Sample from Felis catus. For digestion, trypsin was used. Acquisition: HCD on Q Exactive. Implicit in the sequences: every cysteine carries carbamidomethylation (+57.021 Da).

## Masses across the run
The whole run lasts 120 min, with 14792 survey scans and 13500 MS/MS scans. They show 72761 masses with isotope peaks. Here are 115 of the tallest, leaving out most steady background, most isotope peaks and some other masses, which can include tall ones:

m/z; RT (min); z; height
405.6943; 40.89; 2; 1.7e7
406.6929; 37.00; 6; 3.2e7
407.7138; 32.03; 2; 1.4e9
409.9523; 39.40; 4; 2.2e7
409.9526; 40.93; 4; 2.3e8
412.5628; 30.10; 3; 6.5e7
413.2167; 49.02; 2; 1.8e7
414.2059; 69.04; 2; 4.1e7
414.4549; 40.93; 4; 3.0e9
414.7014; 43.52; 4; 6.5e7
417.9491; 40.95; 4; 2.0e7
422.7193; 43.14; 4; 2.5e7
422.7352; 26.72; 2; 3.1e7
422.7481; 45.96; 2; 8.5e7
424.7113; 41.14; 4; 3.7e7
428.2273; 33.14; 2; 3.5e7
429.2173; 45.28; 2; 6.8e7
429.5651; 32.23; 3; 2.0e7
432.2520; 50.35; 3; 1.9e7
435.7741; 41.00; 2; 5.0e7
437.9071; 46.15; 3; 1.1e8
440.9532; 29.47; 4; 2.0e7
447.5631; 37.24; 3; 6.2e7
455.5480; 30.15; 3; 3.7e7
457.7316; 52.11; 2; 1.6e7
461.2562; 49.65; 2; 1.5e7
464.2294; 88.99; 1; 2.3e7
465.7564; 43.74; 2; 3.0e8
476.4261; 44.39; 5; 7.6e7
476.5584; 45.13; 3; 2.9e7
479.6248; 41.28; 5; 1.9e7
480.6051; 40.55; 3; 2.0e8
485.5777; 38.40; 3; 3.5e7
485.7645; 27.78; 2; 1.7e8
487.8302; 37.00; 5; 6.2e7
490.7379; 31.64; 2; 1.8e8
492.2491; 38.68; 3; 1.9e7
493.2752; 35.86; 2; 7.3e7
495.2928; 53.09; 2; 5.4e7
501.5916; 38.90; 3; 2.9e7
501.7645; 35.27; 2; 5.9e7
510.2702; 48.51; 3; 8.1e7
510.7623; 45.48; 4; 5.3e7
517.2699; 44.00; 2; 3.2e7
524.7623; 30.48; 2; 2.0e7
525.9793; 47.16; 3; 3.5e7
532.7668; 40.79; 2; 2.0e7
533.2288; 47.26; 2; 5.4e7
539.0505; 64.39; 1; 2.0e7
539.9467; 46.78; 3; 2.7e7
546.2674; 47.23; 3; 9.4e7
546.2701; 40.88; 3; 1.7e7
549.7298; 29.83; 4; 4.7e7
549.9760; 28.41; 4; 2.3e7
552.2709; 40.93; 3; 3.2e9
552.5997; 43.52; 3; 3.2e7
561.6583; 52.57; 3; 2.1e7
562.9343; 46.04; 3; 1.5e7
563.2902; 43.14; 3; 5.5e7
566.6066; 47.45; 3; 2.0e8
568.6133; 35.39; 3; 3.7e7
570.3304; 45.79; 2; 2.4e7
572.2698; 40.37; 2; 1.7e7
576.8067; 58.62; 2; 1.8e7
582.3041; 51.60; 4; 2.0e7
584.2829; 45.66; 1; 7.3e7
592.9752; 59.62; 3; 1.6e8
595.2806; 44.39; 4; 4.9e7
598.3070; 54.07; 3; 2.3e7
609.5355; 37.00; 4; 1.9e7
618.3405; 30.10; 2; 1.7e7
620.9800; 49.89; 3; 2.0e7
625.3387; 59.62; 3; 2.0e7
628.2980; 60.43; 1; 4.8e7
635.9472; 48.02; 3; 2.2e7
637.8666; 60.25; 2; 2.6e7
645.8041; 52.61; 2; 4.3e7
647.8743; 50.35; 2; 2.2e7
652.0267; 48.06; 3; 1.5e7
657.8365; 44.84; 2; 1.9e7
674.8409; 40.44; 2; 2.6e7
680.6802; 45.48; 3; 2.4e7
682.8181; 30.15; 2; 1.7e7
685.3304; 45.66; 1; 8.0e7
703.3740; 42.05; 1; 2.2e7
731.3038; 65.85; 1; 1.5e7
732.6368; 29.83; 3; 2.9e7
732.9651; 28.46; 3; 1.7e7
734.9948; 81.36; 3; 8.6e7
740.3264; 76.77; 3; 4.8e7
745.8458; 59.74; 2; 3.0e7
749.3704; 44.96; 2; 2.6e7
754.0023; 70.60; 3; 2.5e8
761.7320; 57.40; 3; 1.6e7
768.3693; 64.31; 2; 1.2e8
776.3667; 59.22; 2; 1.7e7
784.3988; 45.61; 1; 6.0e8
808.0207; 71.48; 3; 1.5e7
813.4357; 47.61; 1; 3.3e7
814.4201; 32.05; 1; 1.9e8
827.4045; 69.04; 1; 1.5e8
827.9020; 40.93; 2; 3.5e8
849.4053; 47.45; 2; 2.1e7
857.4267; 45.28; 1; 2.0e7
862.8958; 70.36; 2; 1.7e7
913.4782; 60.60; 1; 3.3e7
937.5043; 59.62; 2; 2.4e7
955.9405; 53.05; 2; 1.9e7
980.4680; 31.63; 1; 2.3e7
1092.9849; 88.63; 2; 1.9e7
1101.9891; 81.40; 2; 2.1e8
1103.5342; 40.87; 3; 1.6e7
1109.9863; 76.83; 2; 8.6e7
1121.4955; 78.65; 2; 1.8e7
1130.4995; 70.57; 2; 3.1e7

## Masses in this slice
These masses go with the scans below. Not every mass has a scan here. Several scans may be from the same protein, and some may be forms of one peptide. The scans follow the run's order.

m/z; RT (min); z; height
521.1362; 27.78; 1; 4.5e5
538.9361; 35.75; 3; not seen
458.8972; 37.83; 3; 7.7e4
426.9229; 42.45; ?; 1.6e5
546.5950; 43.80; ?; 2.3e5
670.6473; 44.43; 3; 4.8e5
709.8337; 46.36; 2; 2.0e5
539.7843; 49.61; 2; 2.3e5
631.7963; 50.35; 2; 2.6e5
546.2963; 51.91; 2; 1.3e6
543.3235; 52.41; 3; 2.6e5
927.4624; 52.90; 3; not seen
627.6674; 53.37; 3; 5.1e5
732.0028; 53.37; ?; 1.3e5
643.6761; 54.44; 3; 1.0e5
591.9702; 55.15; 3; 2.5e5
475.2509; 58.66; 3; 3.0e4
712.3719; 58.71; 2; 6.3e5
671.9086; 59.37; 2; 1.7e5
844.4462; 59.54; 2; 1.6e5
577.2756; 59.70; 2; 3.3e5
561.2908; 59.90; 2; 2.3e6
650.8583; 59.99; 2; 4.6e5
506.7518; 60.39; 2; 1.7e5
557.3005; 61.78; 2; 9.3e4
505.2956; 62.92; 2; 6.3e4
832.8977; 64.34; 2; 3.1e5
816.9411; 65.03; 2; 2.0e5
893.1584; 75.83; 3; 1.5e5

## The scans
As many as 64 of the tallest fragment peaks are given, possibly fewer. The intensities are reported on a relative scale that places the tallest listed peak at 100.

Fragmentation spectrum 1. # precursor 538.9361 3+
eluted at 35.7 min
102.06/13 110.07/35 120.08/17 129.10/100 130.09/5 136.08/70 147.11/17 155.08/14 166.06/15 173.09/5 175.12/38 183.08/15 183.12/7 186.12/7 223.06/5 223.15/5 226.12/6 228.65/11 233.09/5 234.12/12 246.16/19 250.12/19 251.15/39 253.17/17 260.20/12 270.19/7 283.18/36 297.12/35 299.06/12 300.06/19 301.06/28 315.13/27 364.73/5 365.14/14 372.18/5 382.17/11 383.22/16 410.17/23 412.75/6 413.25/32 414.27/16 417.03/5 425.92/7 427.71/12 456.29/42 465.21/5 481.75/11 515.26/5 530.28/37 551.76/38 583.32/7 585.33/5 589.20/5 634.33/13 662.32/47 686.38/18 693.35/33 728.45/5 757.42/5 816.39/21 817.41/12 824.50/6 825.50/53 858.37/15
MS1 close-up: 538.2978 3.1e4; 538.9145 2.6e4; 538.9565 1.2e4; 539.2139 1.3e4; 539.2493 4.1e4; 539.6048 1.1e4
Call: LRPTDCDATEPLAR
ID confidence: firm
Close rivals: none
Identified fragments:
456.29  y4
175.12  y1
246.16  y2
686.38  y6
253.17  b2-NH3
858.37  b7
102.06  imm. E
228.65  y4^2
270.19  b2
583.32  b5
585.33  y5
757.42  y7
372.18  b6^2
465.21  b8^2

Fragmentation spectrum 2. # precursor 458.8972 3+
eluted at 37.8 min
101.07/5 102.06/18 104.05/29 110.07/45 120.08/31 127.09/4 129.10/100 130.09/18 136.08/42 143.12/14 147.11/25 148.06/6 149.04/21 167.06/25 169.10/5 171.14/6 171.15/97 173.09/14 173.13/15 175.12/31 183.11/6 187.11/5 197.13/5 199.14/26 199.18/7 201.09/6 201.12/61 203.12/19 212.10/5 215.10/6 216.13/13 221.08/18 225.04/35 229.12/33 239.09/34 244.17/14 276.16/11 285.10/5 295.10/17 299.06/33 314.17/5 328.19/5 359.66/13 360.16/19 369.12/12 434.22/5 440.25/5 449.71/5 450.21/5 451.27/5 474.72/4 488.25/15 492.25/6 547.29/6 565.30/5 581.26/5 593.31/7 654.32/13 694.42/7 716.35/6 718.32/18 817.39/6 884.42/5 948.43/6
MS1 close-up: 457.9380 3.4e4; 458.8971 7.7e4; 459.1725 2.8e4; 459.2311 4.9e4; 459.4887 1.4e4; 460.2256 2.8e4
Call: no reliable match

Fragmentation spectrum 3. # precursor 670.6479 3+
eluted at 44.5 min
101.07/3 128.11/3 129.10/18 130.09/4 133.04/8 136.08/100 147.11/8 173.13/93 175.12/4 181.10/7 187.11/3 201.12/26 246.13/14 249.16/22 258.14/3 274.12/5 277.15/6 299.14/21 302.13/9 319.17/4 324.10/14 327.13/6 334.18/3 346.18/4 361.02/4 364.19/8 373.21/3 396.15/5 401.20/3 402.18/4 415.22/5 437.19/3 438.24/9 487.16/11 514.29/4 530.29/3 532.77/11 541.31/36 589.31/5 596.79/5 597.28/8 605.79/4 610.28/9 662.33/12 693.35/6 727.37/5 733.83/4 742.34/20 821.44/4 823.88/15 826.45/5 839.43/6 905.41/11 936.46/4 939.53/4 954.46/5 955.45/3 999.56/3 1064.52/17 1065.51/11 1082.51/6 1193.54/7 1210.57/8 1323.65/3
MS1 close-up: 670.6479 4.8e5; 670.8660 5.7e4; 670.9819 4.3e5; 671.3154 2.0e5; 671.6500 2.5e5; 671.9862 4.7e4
Call: SLYYCIQQDTKGDYQK
ID confidence: firm
Close rivals: none
Identified fragments:
136.08  imm. Y
173.13  a2
201.12  b2
249.16  internal LY-CO
299.14  internal YY-CO
742.34  y12^2
129.10  y1-H2O
823.88  y13^2
246.13  internal CI-CO
324.10  internal YC
662.33  y11^2
487.16  internal YYC
905.41  y14^2
438.24  y3
610.28  y5
133.04  imm. C(cam)
147.11  y1
597.28  y10-NH3^2
364.19  b3
1210.57  y10
1193.54  y10-NH3
839.43  y7
327.13  internal YY
277.15  internal LY
1082.51  y9
954.46  y8
274.12  internal CI
596.79  y10-H2O^2
402.18  internal CIQ
130.09  y1-NH3
733.83  y12-NH3^2
346.18  b3-H2O
605.79  y10^2
1323.65  y11
101.07  imm. Q
258.14  y2-NH3
437.19  internal YCI

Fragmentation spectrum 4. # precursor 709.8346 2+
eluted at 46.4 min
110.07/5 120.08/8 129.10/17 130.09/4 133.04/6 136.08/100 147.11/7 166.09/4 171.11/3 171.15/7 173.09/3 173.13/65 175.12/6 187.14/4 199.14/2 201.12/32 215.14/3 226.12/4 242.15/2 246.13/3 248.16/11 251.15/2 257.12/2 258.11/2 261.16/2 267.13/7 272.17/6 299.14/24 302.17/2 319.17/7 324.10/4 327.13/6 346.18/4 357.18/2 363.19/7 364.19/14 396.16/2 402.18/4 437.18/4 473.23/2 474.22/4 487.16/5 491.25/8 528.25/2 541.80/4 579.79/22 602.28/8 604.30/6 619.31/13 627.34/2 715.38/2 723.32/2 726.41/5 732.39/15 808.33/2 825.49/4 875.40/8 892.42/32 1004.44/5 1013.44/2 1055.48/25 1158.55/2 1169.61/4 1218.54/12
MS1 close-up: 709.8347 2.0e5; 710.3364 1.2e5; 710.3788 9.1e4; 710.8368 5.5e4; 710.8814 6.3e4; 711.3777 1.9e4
Compared with scan 3, the neutral mass is about 591.27 Da lighter. Recurring here: scan 3's b2, b3 and y1. Moved by the same mass: that scan's y7 to 248.16 (y2 here), y8 to 363.19 (y3 here), y9 to 491.25 (y4 here), y10 to 619.31 (y5 here), y11 to 732.39 (y6 here).
Call: SLYYCIQQDTK
ID confidence: firm
Close rivals: none
Identified fragments:
136.08  imm. Y
173.13  a2
892.42  y7
201.12  b2
1055.48  y8
299.14  internal YY-CO
129.10  y1-H2O
732.39  y6
364.19  b3
619.31  y5
1218.54  y9
248.16  y2
602.28  y5-NH3
875.40  y7-NH3
491.25  y4
363.19  y3
147.11  y1
327.13  internal YY
133.04  imm. C(cam)
487.16  internal YYC
346.18  b3-H2O
402.18  internal CIQ
324.10  internal YC
437.18  internal YCI
474.22  y4-NH3
130.09  y1-NH3
257.12  internal QQ
473.23  y4-H2O
528.25  y8^2
242.15  internal IQ

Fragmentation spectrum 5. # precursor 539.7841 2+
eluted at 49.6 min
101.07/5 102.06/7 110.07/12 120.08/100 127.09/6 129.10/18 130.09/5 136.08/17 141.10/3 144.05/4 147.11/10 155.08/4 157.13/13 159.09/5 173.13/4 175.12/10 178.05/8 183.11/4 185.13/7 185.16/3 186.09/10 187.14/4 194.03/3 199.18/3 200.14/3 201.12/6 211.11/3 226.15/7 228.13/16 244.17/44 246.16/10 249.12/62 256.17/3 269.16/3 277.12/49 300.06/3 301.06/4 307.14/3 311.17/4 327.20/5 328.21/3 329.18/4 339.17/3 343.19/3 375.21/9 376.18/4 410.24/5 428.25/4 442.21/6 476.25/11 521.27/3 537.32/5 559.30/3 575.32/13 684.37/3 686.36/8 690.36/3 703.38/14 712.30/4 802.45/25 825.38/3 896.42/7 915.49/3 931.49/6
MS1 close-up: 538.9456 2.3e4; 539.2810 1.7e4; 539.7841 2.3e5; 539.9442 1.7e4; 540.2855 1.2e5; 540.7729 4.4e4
Call: FEVQVTMPK
ID confidence: firm
Close rivals: none
Identified fragments:
120.08  imm. F
249.12  a2
277.12  b2
244.17  y2
802.45  y7
129.10  y1-H2O
228.13  internal VQ
703.38  y6
575.32  y5
476.25  y4
147.11  y1
375.21  y3
686.36  b6-H2O
102.06  imm. E
226.15  y2-H2O
931.49  y8
201.12  internal VT
130.09  y1-NH3
101.07  imm. Q
327.20  internal VQV
329.18  internal QVT
376.18  b3
183.11  internal VT-H2O
173.13  internal VT-CO
428.25  internal VQVT
311.17  internal QVT-H2O
343.19  y6-H2O^2
200.14  internal VQ-CO

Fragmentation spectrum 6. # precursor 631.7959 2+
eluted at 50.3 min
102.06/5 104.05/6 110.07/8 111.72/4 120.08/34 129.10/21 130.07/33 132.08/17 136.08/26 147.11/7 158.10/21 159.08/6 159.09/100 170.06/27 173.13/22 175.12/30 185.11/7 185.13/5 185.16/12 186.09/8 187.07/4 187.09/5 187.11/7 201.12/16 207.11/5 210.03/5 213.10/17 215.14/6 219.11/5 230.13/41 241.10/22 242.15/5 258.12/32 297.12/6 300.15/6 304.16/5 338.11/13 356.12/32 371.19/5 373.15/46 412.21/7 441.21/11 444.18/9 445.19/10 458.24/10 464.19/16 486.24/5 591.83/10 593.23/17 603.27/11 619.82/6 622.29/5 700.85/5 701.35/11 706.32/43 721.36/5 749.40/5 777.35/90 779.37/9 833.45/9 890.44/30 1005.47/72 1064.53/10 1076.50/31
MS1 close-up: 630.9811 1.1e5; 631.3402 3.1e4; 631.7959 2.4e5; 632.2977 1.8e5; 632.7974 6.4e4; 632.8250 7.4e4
Call: WADIALECER
ID confidence: firm
Close rivals: none
Identified fragments:
159.09  imm. W
777.35  y6
1005.47  y8
373.15  b3
706.32  y5
230.13  a2
258.12  b2
1076.50  y9
175.12  y1
890.44  y7
593.23  y4
464.19  y3
458.24  a4
300.15  internal ADI
159.08  internal AD-CO
304.16  y2
102.06  imm. E
185.13  internal IA
371.19  internal ADIA
486.24  b4
187.07  internal AD

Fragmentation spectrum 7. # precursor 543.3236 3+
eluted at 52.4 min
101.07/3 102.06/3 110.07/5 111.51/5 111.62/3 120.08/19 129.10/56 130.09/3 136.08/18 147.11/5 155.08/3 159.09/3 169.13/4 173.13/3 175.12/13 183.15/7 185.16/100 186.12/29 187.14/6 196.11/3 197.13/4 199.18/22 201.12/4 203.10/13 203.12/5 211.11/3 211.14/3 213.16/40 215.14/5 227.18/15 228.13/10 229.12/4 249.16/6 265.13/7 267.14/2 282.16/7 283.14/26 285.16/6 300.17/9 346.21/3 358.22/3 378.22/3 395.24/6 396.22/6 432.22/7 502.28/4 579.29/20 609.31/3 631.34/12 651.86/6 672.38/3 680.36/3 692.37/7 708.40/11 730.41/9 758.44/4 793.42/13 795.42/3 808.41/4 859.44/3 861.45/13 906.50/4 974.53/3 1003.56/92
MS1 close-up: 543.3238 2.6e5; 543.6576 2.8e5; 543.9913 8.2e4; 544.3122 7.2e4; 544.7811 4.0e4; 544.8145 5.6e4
Call: LVINGKPITIFQER
ID confidence: firm
Close rivals: none
Identified fragments:
185.16  a2
1003.56  y8
213.16  b2
186.12  internal GK
579.29  y4
120.08  imm. F
175.12  y1
793.42  y6
708.40  y12^2
228.13  internal IN
300.17  internal NGK
692.37  y5
432.22  y3
183.15  internal PI-CO
285.16  internal ING
651.86  y11^2
187.14  internal IT-CO
215.14  internal IT
906.50  y7
502.28  y8^2
197.13  internal IT-H2O
102.06  imm. E
211.14  internal PI
101.07  imm. Q

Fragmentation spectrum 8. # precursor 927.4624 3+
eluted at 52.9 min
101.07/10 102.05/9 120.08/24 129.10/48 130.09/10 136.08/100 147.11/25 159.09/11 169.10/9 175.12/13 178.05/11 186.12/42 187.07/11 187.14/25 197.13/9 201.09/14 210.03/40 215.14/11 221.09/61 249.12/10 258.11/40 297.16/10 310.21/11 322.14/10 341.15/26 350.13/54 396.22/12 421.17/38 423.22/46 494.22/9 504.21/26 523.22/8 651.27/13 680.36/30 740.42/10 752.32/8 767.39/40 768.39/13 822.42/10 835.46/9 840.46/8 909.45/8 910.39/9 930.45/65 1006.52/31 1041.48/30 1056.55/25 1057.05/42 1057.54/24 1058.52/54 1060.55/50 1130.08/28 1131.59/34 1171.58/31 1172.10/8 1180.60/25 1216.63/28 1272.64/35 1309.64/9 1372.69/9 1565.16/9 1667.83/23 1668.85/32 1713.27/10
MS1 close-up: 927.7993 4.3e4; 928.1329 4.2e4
Call: YGEATFTGTGKPAQVTIQYSGTVFEK
ID confidence: firm
Close rivals: none
Identified fragments:
136.08  imm. Y
930.45  y8
221.09  b2
350.13  b3
1058.52  y9
129.10  y1-H2O
423.22  y3
186.12  internal GK
1057.05  y20^2 iso1
258.11  internal GEA
767.39  y7
421.17  b4
1272.64  y11
1668.85  y15 iso1
1171.58  y10
1041.48  y9-NH3
680.36  y6
1130.08  y21^2
504.21  b5-H2O
1180.60  y22^2
1056.55  y20^2
187.14  internal TI-CO
147.11  y1
120.08  imm. F
1667.83  y15
201.09  internal EA
651.27  b6-H2O
396.22  internal PAQV
215.14  internal TI
187.07  internal GE
297.16  internal PAQ
249.12  internal TF
322.14  a3
101.07  imm. Q
130.09  y1-NH3
169.10  internal PA
910.39  b9-H2O
102.05  imm. E
197.13  internal TI-H2O
1172.10  y22-NH3^2
752.32  b7-H2O

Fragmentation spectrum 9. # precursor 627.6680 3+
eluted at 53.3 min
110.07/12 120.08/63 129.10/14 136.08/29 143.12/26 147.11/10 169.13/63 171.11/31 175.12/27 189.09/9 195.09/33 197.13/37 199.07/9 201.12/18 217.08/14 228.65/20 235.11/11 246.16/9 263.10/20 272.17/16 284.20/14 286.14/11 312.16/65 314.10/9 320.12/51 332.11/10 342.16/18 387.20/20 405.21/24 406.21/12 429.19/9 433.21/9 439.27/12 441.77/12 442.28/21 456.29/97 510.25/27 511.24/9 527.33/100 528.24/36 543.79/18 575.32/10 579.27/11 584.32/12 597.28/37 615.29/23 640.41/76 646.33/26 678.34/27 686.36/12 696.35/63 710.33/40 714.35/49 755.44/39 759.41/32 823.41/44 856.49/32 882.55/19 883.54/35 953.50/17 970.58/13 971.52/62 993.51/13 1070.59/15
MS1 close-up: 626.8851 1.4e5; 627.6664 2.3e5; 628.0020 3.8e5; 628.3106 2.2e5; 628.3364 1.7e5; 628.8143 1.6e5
Call: GHFSVSVPVDTDIAPIAR
ID confidence: firm
Close rivals: none
Identified fragments:
527.33  y5
456.29  y4
640.41  y6
312.16  internal PVD
696.35  b7-H2O
169.13  internal VP-CO
120.08  imm. F
971.52  y9
714.35  b7
755.44  y7
597.28  b6-H2O
197.13  internal VP
195.09  b2
856.49  y8
510.25  b5-H2O
175.12  y1
615.29  b6
228.65  y4^2
342.16  b3
953.50  y9-H2O
1070.59  y10
217.08  internal DT
110.07  imm. H
686.36  a7
439.27  y4-NH3
406.21  b8^2
584.32  y11^2
235.11  internal FS
575.32  y11-H2O^2
332.11  internal DTD
189.09  internal DT-CO
314.10  internal DTD-H2O
199.07  internal DT-H2O
429.19  b4
246.16  y2

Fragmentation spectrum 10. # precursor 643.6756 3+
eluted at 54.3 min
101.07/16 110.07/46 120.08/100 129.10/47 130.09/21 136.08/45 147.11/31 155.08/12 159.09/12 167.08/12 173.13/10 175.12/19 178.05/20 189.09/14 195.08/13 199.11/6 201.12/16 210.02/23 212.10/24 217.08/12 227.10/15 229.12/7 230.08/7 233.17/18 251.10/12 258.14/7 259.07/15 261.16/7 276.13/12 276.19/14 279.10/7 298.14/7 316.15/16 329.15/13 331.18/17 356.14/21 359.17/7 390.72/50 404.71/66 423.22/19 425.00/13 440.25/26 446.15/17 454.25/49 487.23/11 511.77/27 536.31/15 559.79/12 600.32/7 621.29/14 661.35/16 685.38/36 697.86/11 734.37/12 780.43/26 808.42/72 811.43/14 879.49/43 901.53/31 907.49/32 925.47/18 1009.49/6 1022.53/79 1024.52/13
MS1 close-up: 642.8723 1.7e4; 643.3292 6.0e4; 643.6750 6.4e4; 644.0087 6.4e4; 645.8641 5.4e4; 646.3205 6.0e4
Call: HVRPGGGFVPNFQLFEK
ID confidence: firm
Close rivals: none
Identified fragments:
120.08  imm. F
1022.53  y8
808.42  b8
404.71  b8^2
454.25  b9^2
129.10  y1-H2O
110.07  imm. H
879.49  a9
907.49  b9
147.11  y1
511.77  y8^2
780.43  a8
212.10  internal PN
130.09  y1-NH3
423.22  y3
233.17  internal LF-CO
925.47  y7
331.18  b7^2
661.35  b7
101.07  imm. Q
536.31  y4
811.43  y6
559.79  b11^2
155.08  internal PG
276.13  internal FQ
487.23  internal PNFQ
258.14  y2-H2O
261.16  internal LF
600.32  internal PNFQL
359.17  internal PNF

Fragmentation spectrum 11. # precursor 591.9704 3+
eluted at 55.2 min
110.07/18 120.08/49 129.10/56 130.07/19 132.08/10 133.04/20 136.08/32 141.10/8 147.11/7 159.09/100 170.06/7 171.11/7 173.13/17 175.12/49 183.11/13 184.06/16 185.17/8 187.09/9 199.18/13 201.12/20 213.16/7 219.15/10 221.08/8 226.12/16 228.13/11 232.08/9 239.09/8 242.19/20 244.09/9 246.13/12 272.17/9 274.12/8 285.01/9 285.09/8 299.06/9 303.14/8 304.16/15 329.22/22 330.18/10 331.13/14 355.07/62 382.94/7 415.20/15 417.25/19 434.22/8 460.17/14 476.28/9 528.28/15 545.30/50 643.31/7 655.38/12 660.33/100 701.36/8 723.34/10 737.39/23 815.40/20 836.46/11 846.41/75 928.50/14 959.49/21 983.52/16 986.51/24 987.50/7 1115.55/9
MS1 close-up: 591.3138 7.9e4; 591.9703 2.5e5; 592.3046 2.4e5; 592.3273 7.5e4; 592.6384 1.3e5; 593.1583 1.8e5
Call: LNKVEACLWDQLER
ID confidence: firm
Close rivals: none
Identified fragments:
159.09  imm. W
660.33  y5
846.41  y6
545.30  y4
175.12  y1
959.49  y7
133.04  imm. C(cam)
815.40  b7
417.25  y3
304.16  y2
528.28  y4-NH3
415.20  y6-NH3^2
928.50  b8
655.38  b6
246.13  internal CL-CO
228.13  b2
219.15  b4-H2O^2
244.09  internal DQ
232.08  internal AC
274.12  internal CL
643.31  y5-NH3

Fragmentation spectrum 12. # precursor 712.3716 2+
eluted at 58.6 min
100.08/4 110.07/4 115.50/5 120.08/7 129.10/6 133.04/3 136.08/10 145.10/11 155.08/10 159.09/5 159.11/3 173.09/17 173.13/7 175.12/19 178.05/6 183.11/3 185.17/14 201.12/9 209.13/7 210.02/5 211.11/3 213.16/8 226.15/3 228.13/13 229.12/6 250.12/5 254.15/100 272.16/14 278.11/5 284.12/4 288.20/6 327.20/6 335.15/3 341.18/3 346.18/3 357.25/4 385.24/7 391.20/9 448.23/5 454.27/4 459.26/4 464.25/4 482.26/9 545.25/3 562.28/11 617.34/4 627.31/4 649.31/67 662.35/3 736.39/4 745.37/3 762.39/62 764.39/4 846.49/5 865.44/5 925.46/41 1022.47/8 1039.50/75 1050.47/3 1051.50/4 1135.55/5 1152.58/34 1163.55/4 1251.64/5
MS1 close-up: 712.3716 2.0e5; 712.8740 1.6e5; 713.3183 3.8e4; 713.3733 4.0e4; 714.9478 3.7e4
Call: ATVLNYLSNCIR
ID confidence: firm
Close rivals: none
Identified fragments:
254.15  b3-H2O
1039.50  y8
649.31  y5
762.39  y6
925.46  y7
1152.58  y9
175.12  y1
173.09  b2
272.16  b3
185.17  internal VL-CO
228.13  internal LN
562.28  y4
145.10  a2
155.08  b2-H2O
136.08  imm. Y
482.26  b5-NH3
391.20  internal LNY
201.12  internal TV
213.16  internal VL
1022.47  y8-NH3
385.24  b4
173.13  internal TV-CO
327.20  internal VLN
288.20  y2
1251.64  y10
250.12  internal NY-CO
448.23  y3
278.11  internal NY
1135.55  y9-NH3
357.25  a4
545.25  y4-NH3
745.37  y6-NH3
662.35  b6
183.11  internal TV-H2O
133.04  imm. C(cam)

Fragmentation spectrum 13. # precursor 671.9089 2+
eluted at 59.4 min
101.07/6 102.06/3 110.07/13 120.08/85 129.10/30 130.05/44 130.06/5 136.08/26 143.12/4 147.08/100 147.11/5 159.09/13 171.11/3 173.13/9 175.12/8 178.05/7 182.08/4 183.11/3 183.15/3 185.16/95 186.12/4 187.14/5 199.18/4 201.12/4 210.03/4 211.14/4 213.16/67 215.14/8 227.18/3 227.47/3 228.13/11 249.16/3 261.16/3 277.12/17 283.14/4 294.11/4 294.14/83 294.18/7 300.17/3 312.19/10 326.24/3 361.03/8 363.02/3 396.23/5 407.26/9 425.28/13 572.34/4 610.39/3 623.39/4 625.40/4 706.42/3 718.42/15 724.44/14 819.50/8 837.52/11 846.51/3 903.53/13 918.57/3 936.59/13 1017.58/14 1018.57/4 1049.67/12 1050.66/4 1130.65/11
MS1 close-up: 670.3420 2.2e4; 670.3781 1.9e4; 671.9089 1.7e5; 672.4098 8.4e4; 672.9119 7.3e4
Relative to scan 7, this peptide measures about 285.15 Da lighter. Shared peaks include scan 7's b2. Shifted by that mass: that scan's y3 to 147.08 (y1 here), y4 to 294.14 (y2 here), y8 to 718.42 (y6 here).
Call: LVINGKPITIFQ
ID confidence: firm
Close rivals: none
Identified fragments:
147.08  y1
185.16  a2
120.08  imm. F
294.14  y2
213.16  b2
130.05  y1-NH3
277.12  y2-NH3
718.42  y6
1017.58  y9
425.28  internal PITI
936.59  b9
903.53  y8
1049.67  b10
1130.65  y10
228.13  internal IN
312.19  internal PIT
215.14  internal IT
294.18  internal PIT-H2O
101.07  imm. Q
187.14  internal IT-CO
625.40  b6
572.34  internal PITIF
186.12  internal GK
211.14  internal PI
300.17  internal NGK
918.57  b9-H2O
846.51  y7
261.16  internal IF
183.15  internal PI-CO
326.24  b3

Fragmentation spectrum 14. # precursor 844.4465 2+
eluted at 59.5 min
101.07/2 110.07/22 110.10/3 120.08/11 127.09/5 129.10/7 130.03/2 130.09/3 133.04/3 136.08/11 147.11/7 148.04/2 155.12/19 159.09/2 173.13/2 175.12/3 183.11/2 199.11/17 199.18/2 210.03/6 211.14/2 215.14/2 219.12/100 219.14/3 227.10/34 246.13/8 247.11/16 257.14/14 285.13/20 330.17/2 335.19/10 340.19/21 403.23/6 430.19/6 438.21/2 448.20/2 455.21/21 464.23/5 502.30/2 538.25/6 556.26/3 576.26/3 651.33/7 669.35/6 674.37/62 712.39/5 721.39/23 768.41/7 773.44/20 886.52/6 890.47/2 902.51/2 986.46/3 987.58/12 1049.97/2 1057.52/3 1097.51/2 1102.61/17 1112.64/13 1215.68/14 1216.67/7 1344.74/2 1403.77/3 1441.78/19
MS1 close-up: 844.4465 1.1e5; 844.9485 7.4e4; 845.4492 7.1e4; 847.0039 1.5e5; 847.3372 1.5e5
Call: M[+15.9949]VPELDTIVPLESTK
ID confidence: firm
Close rivals: none
Identified fragments:
219.12  a2
674.37  y6
227.10  internal PE
721.39  y13^2
455.21  internal PELD
340.19  internal PEL
773.44  y7
1441.78  y13
1102.61  y10
199.11  internal PE-CO
247.11  b2
1215.68  y11
987.58  y9
335.19  y3
129.10  y1-H2O
147.11  y1
886.52  y8
669.35  internal PELDTI
712.39  y13-H2O^2
464.23  y4
556.26  internal PELDT
130.09  y1-NH3
211.14  internal PL
215.14  internal TI
330.17  internal LDT
1344.74  y12
183.11  b2-CH4SO

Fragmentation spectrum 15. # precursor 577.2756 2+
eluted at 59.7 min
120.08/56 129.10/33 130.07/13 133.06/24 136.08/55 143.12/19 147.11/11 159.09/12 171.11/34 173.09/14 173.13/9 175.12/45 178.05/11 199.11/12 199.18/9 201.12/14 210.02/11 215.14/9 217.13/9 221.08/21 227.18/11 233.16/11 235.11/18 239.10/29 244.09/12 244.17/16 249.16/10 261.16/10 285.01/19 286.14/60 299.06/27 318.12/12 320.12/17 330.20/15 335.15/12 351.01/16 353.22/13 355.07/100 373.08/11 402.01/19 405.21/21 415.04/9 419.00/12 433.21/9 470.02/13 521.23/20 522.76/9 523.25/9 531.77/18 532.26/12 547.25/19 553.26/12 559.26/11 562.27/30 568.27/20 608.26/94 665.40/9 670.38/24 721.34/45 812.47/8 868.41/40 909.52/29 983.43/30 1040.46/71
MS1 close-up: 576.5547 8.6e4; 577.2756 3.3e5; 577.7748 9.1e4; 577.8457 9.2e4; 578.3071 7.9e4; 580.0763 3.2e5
Call: IGDFLSWCR
ID confidence: firm
Close rivals: none
Identified fragments:
608.26  y4
1040.46  y8
286.14  b3
120.08  imm. F
175.12  y1
721.34  y5
868.41  y6
171.11  b2
983.43  y7
405.21  a4
521.23  y3
568.27  precursor-H2O^2
143.12  a2
320.12  internal GDF
201.12  internal LS
159.09  imm. W
318.12  y2-NH3
335.15  y2
233.16  internal FL-CO
261.16  internal FL
433.21  b4
173.13  internal LS-CO

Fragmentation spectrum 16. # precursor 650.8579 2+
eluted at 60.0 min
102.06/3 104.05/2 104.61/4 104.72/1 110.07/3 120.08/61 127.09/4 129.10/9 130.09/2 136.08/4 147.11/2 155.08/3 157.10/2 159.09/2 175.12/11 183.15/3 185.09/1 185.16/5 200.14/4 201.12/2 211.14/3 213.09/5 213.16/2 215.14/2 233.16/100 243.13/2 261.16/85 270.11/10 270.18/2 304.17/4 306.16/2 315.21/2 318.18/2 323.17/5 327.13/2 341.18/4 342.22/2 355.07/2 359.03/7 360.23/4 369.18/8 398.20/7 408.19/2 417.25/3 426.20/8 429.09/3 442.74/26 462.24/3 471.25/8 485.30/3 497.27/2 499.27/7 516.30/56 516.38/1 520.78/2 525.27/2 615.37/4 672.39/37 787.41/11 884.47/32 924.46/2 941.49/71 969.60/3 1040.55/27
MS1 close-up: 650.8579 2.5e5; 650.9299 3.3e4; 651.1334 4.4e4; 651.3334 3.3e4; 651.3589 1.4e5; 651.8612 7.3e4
Call: FLVGPDGVPLMR
ID confidence: firm
Close rivals: none
Identified fragments:
233.16  a2
261.16  b2
941.49  y9
120.08  imm. F
516.30  y4
672.39  y6
884.47  y8
1040.55  y10
442.74  y8^2
787.41  y7
175.12  y1
270.11  internal GPD
129.10  internal VG-CO
369.18  internal VGPD
471.25  y9^2
499.27  y4-NH3
213.09  internal PD
185.16  internal LV-CO
127.09  internal GP-CO
615.37  y5
360.23  b3
183.15  internal PL-CO
417.25  b4
155.08  internal GP
211.14  internal PL
462.24  y9-H2O^2
104.05  imm. M
924.46  y9-NH3
520.78  y10^2
213.16  internal LV
306.16  y2
157.10  internal VG
327.13  internal GPDG
270.18  internal LVG
342.22  b3-H2O
185.09  internal PD-CO

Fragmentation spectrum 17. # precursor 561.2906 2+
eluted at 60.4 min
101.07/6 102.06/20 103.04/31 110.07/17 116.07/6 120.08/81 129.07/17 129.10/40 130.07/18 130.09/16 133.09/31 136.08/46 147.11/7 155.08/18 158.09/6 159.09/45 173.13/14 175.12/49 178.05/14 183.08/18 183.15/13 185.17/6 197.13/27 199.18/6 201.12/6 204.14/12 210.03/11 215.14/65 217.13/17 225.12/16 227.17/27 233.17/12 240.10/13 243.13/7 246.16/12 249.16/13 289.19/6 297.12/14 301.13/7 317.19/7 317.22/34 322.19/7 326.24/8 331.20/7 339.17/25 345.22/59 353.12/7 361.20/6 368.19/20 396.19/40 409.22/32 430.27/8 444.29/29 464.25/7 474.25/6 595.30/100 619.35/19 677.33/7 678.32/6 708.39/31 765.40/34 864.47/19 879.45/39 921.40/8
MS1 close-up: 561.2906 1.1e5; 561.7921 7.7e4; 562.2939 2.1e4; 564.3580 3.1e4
Call: ELNGLWSFR
ID confidence: firm
Close rivals: none
Identified fragments:
595.30  y4
120.08  imm. F
215.14  a2
175.12  y1
159.09  imm. W
396.19  b4-H2O
879.45  y7
765.40  y6
409.22  y3
708.39  y5
339.17  b3-H2O
102.06  a1
225.12  b2-H2O
322.19  y2
243.13  b2
158.09  y1-NH3

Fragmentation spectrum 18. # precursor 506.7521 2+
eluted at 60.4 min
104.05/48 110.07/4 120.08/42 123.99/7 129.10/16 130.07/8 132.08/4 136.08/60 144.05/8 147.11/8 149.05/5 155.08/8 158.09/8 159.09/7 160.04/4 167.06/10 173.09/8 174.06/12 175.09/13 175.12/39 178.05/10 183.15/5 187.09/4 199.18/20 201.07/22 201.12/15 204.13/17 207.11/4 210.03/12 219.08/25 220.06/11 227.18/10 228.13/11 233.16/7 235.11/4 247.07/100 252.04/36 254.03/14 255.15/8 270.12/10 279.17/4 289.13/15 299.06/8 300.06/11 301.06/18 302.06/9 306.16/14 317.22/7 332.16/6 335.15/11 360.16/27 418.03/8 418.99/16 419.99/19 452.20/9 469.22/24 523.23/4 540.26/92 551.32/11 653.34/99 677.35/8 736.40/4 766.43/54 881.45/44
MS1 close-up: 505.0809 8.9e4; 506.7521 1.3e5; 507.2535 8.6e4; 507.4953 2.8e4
Call: MDILAYMR
ID confidence: firm
Close rivals: none
Identified fragments:
247.07  b2
653.34  y5
540.26  y4
136.08  imm. Y
766.43  y6
104.05  imm. M
881.45  y7
175.12  y1
360.16  b3
219.08  a2
469.22  y3
199.18  internal IL-CO
289.13  y2-NH3
306.16  y2
227.18  internal IL
452.20  y3-NH3
158.09  y1-NH3
332.16  a3
207.11  internal AY-CO
523.23  y4-NH3
235.11  internal AY

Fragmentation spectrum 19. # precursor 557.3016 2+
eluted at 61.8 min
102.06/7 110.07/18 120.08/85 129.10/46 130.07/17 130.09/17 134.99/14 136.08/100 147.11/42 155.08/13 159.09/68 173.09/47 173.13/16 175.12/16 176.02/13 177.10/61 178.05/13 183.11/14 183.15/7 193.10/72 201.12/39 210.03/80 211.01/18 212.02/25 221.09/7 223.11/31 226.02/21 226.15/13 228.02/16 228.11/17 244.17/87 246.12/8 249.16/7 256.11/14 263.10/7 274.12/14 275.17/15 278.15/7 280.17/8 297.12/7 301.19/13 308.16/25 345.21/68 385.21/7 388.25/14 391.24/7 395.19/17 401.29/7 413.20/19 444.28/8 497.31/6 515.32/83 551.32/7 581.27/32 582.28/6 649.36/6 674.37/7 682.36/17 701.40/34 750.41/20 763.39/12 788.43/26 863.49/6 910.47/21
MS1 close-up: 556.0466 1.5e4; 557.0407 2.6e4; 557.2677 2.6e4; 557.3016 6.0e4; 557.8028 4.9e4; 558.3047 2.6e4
Call: [-17.0265]-QTLSWAVTPK
ID confidence: firm
Close rivals: none
Identified fragments:
244.17  y2
515.32  y5
159.09  imm. W
345.21  y3
129.10  y1-H2O
147.11  y1
701.40  y6
581.27  b5-H2O
788.43  y7
308.16  b3-H2O
413.20  b4
395.19  b4-H2O
130.09  y1-NH3
226.15  y2-H2O
444.28  y4
385.21  a4
249.16  y5-H2O^2
497.31  y5-H2O

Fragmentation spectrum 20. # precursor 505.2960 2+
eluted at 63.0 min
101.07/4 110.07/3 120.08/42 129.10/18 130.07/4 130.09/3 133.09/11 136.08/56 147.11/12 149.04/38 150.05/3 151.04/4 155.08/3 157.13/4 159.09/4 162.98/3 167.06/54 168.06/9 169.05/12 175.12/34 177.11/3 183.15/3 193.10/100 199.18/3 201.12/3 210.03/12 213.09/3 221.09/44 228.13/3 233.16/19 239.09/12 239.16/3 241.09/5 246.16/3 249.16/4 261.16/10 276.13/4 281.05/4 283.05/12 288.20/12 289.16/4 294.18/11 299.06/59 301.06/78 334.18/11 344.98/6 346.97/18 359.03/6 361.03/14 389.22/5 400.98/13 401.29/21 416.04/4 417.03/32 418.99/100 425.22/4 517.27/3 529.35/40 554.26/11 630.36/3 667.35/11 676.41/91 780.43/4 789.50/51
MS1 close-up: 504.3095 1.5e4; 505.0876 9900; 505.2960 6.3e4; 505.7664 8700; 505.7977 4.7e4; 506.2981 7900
Call: GYLFQLLR
ID confidence: firm
Close rivals: none
Identified fragments:
193.10  a2
676.41  y5
136.08  imm. Y
789.50  y6
221.09  b2
120.08  imm. F
529.35  y4
175.12  y1
401.29  y3
233.16  internal LF-CO
288.20  y2
334.18  b3
261.16  internal LF
389.22  internal LFQ
101.07  imm. Q
276.13  internal FQ

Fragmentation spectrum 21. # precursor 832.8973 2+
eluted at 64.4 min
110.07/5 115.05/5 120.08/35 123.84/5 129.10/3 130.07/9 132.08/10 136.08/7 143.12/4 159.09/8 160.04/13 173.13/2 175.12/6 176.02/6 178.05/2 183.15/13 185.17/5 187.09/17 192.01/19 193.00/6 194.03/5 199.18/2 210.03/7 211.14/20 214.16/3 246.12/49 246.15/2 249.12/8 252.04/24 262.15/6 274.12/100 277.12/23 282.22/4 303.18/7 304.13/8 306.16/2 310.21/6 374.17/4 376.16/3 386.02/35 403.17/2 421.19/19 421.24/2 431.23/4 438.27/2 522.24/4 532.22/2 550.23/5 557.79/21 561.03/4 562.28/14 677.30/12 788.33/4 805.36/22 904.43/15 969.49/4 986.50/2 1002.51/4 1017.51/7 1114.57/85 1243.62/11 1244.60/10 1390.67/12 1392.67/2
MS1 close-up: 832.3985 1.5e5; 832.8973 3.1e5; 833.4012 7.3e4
Call: unknown

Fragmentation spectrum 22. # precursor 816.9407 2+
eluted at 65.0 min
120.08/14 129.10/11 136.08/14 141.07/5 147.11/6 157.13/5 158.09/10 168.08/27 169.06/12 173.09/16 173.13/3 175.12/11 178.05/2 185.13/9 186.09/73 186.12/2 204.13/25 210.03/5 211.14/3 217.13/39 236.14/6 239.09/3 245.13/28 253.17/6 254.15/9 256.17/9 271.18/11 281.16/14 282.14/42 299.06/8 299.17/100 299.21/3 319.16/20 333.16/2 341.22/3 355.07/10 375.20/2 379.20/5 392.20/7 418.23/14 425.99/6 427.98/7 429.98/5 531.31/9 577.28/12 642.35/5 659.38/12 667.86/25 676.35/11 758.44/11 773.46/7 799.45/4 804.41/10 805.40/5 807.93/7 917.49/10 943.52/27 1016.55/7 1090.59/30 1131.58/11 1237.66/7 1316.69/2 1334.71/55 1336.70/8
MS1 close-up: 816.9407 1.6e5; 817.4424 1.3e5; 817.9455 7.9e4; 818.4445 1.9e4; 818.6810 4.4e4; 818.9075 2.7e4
Call: QGIPFFGQVQLVDGK
ID confidence: firm
Close rivals: none
Identified fragments:
299.17  b3
186.09  b2
1334.71  y12
282.14  b3-NH3
217.13  internal PF-CO
1090.59  y10
245.13  internal PF
943.52  y9
168.08  b2-H2O
204.13  y2
667.86  y12^2
319.16  y3
281.16  b3-H2O
120.08  imm. F
418.23  y4
169.06  b2-NH3
659.38  y6
577.28  internal PFFGQ
758.44  y7
271.18  a3
129.10  y1-H2O
676.35  internal PFFGQV
158.09  a2
531.31  y5
1237.66  y11
392.20  internal PFF
807.93  precursor-H2O^2
147.11  y1
642.35  y6-NH3
379.20  b4-NH3
211.14  internal IP
341.22  internal VQL
1316.69  y12-H2O
333.16  internal FGQ
186.12  y2-H2O

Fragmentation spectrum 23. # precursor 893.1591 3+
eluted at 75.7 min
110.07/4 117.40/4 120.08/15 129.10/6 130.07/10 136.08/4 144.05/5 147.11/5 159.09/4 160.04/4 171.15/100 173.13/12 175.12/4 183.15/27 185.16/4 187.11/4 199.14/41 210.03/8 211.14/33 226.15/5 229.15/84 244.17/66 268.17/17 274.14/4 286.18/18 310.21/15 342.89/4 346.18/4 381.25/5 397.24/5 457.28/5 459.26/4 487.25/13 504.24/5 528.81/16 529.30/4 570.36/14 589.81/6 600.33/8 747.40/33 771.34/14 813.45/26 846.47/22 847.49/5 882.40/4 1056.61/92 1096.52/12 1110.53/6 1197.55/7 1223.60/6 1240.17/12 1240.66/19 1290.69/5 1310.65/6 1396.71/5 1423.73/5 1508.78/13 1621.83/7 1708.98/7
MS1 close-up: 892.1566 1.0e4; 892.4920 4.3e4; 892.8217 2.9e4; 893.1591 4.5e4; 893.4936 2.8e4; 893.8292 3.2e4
Call: VVSLDGNFHPLSELIPLVFIQDPK
ID confidence: good
Close rivals: none
Identified fragments:
171.15  a2
1056.61  y9
244.17  y2
199.14  b2
211.14  internal PL
747.40  y6
183.15  internal PL-CO
846.47  y7
286.18  b3
268.17  b3-H2O
528.81  y9^2
120.08  imm. F
310.21  internal PLV
570.36  internal PLVFI
487.25  y4
1508.78  b14
1240.17  y22^2
600.33  y5
1708.98  y15
1621.83  b15
129.10  y1-H2O
226.15  y2-H2O
381.25  b4-H2O
504.24  internal FIQD
457.28  internal PLVF
147.11  y1
187.11  internal VS
110.07  imm. H

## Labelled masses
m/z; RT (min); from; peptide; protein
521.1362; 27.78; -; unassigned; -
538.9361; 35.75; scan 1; LRPTDCDATEPLAR; HRG
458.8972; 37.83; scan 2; unassigned; -
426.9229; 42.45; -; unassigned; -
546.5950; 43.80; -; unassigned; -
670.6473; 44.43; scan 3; SLYYCIQQDTKGDYQK; ANXA2
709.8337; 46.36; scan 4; SLYYCIQQDTK; ANXA2
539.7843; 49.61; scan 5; FEVQVTMPK; A2M
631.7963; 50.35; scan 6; WADIALECER; AMY2B
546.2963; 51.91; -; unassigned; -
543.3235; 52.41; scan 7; LVINGKPITIFQER; GAPDH
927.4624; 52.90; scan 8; YGEATFTGTGKPAQVTIQYSGTVFEK; A2M
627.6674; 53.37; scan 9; GHFSVSVPVDTDIAPIAR; A2M
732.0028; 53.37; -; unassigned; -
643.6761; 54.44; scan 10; HVRPGGGFVPNFQLFEK; GPX3
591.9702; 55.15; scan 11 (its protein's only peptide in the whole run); LNKVEACLWDQLER; IFI30 (rests on one peptide)
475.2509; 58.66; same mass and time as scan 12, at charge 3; ATVLNYLSNCIR; A2M
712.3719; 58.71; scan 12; ATVLNYLSNCIR; A2M
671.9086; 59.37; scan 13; LVINGKPITIFQ; GAPDH
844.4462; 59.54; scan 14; M[+15.9949]VPELDTIVPLESTK; PCCB
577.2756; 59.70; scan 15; IGDFLSWCR; BST1
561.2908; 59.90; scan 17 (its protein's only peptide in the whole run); ELNGLWSFR; GUSB (rests on one peptide)
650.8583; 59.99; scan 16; FLVGPDGVPLMR; GPX3
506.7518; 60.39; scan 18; MDILAYMR; GPX3
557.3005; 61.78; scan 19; [-17.0265]-QTLSWAVTPK; A2M
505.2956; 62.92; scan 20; GYLFQLLR; HRG
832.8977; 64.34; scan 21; unassigned; -
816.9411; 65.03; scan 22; QGIPFFGQVQLVDGK; A2M
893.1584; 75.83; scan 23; VVSLDGNFHPLSELIPLVFIQDPK; A2M

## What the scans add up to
- Scans 1 and 20: 2 peptides of Histidine-rich glycoprotein (HRG, A0ABI7ZG80). These scans cover residues 36-49 and 62-69 of its 571 residues.
- Scans 3 and 4: 2 peptides of Annexin (ANXA2, A0ABI8A2I2). These scans cover residues 342-357 of its 367 residues.
- Scans 5, 8, 9, 12, 19, 22 and 23: 7 peptides of Alpha-2-macroglobulin (A2M, A0ABI7YCN6). These scans cover residues 137-160, 218-226, 350-364, 511-528, 804-815, 844-853 and 1254-1279 of its 1464 residues.
- Scans 7 and 13: 2 peptides of Glyceraldehyde-3-phosphate dehydrogenase (GAPDH, Q9N2D5). These scans cover residues 65-78 of its 333 residues.
- Scans 10, 16 and 18: 3 peptides of Glutathione peroxidase (GPX3, A0ABI7YDU6). These scans cover residues 120-136, 185-196 and 208-215 of its 225 residues.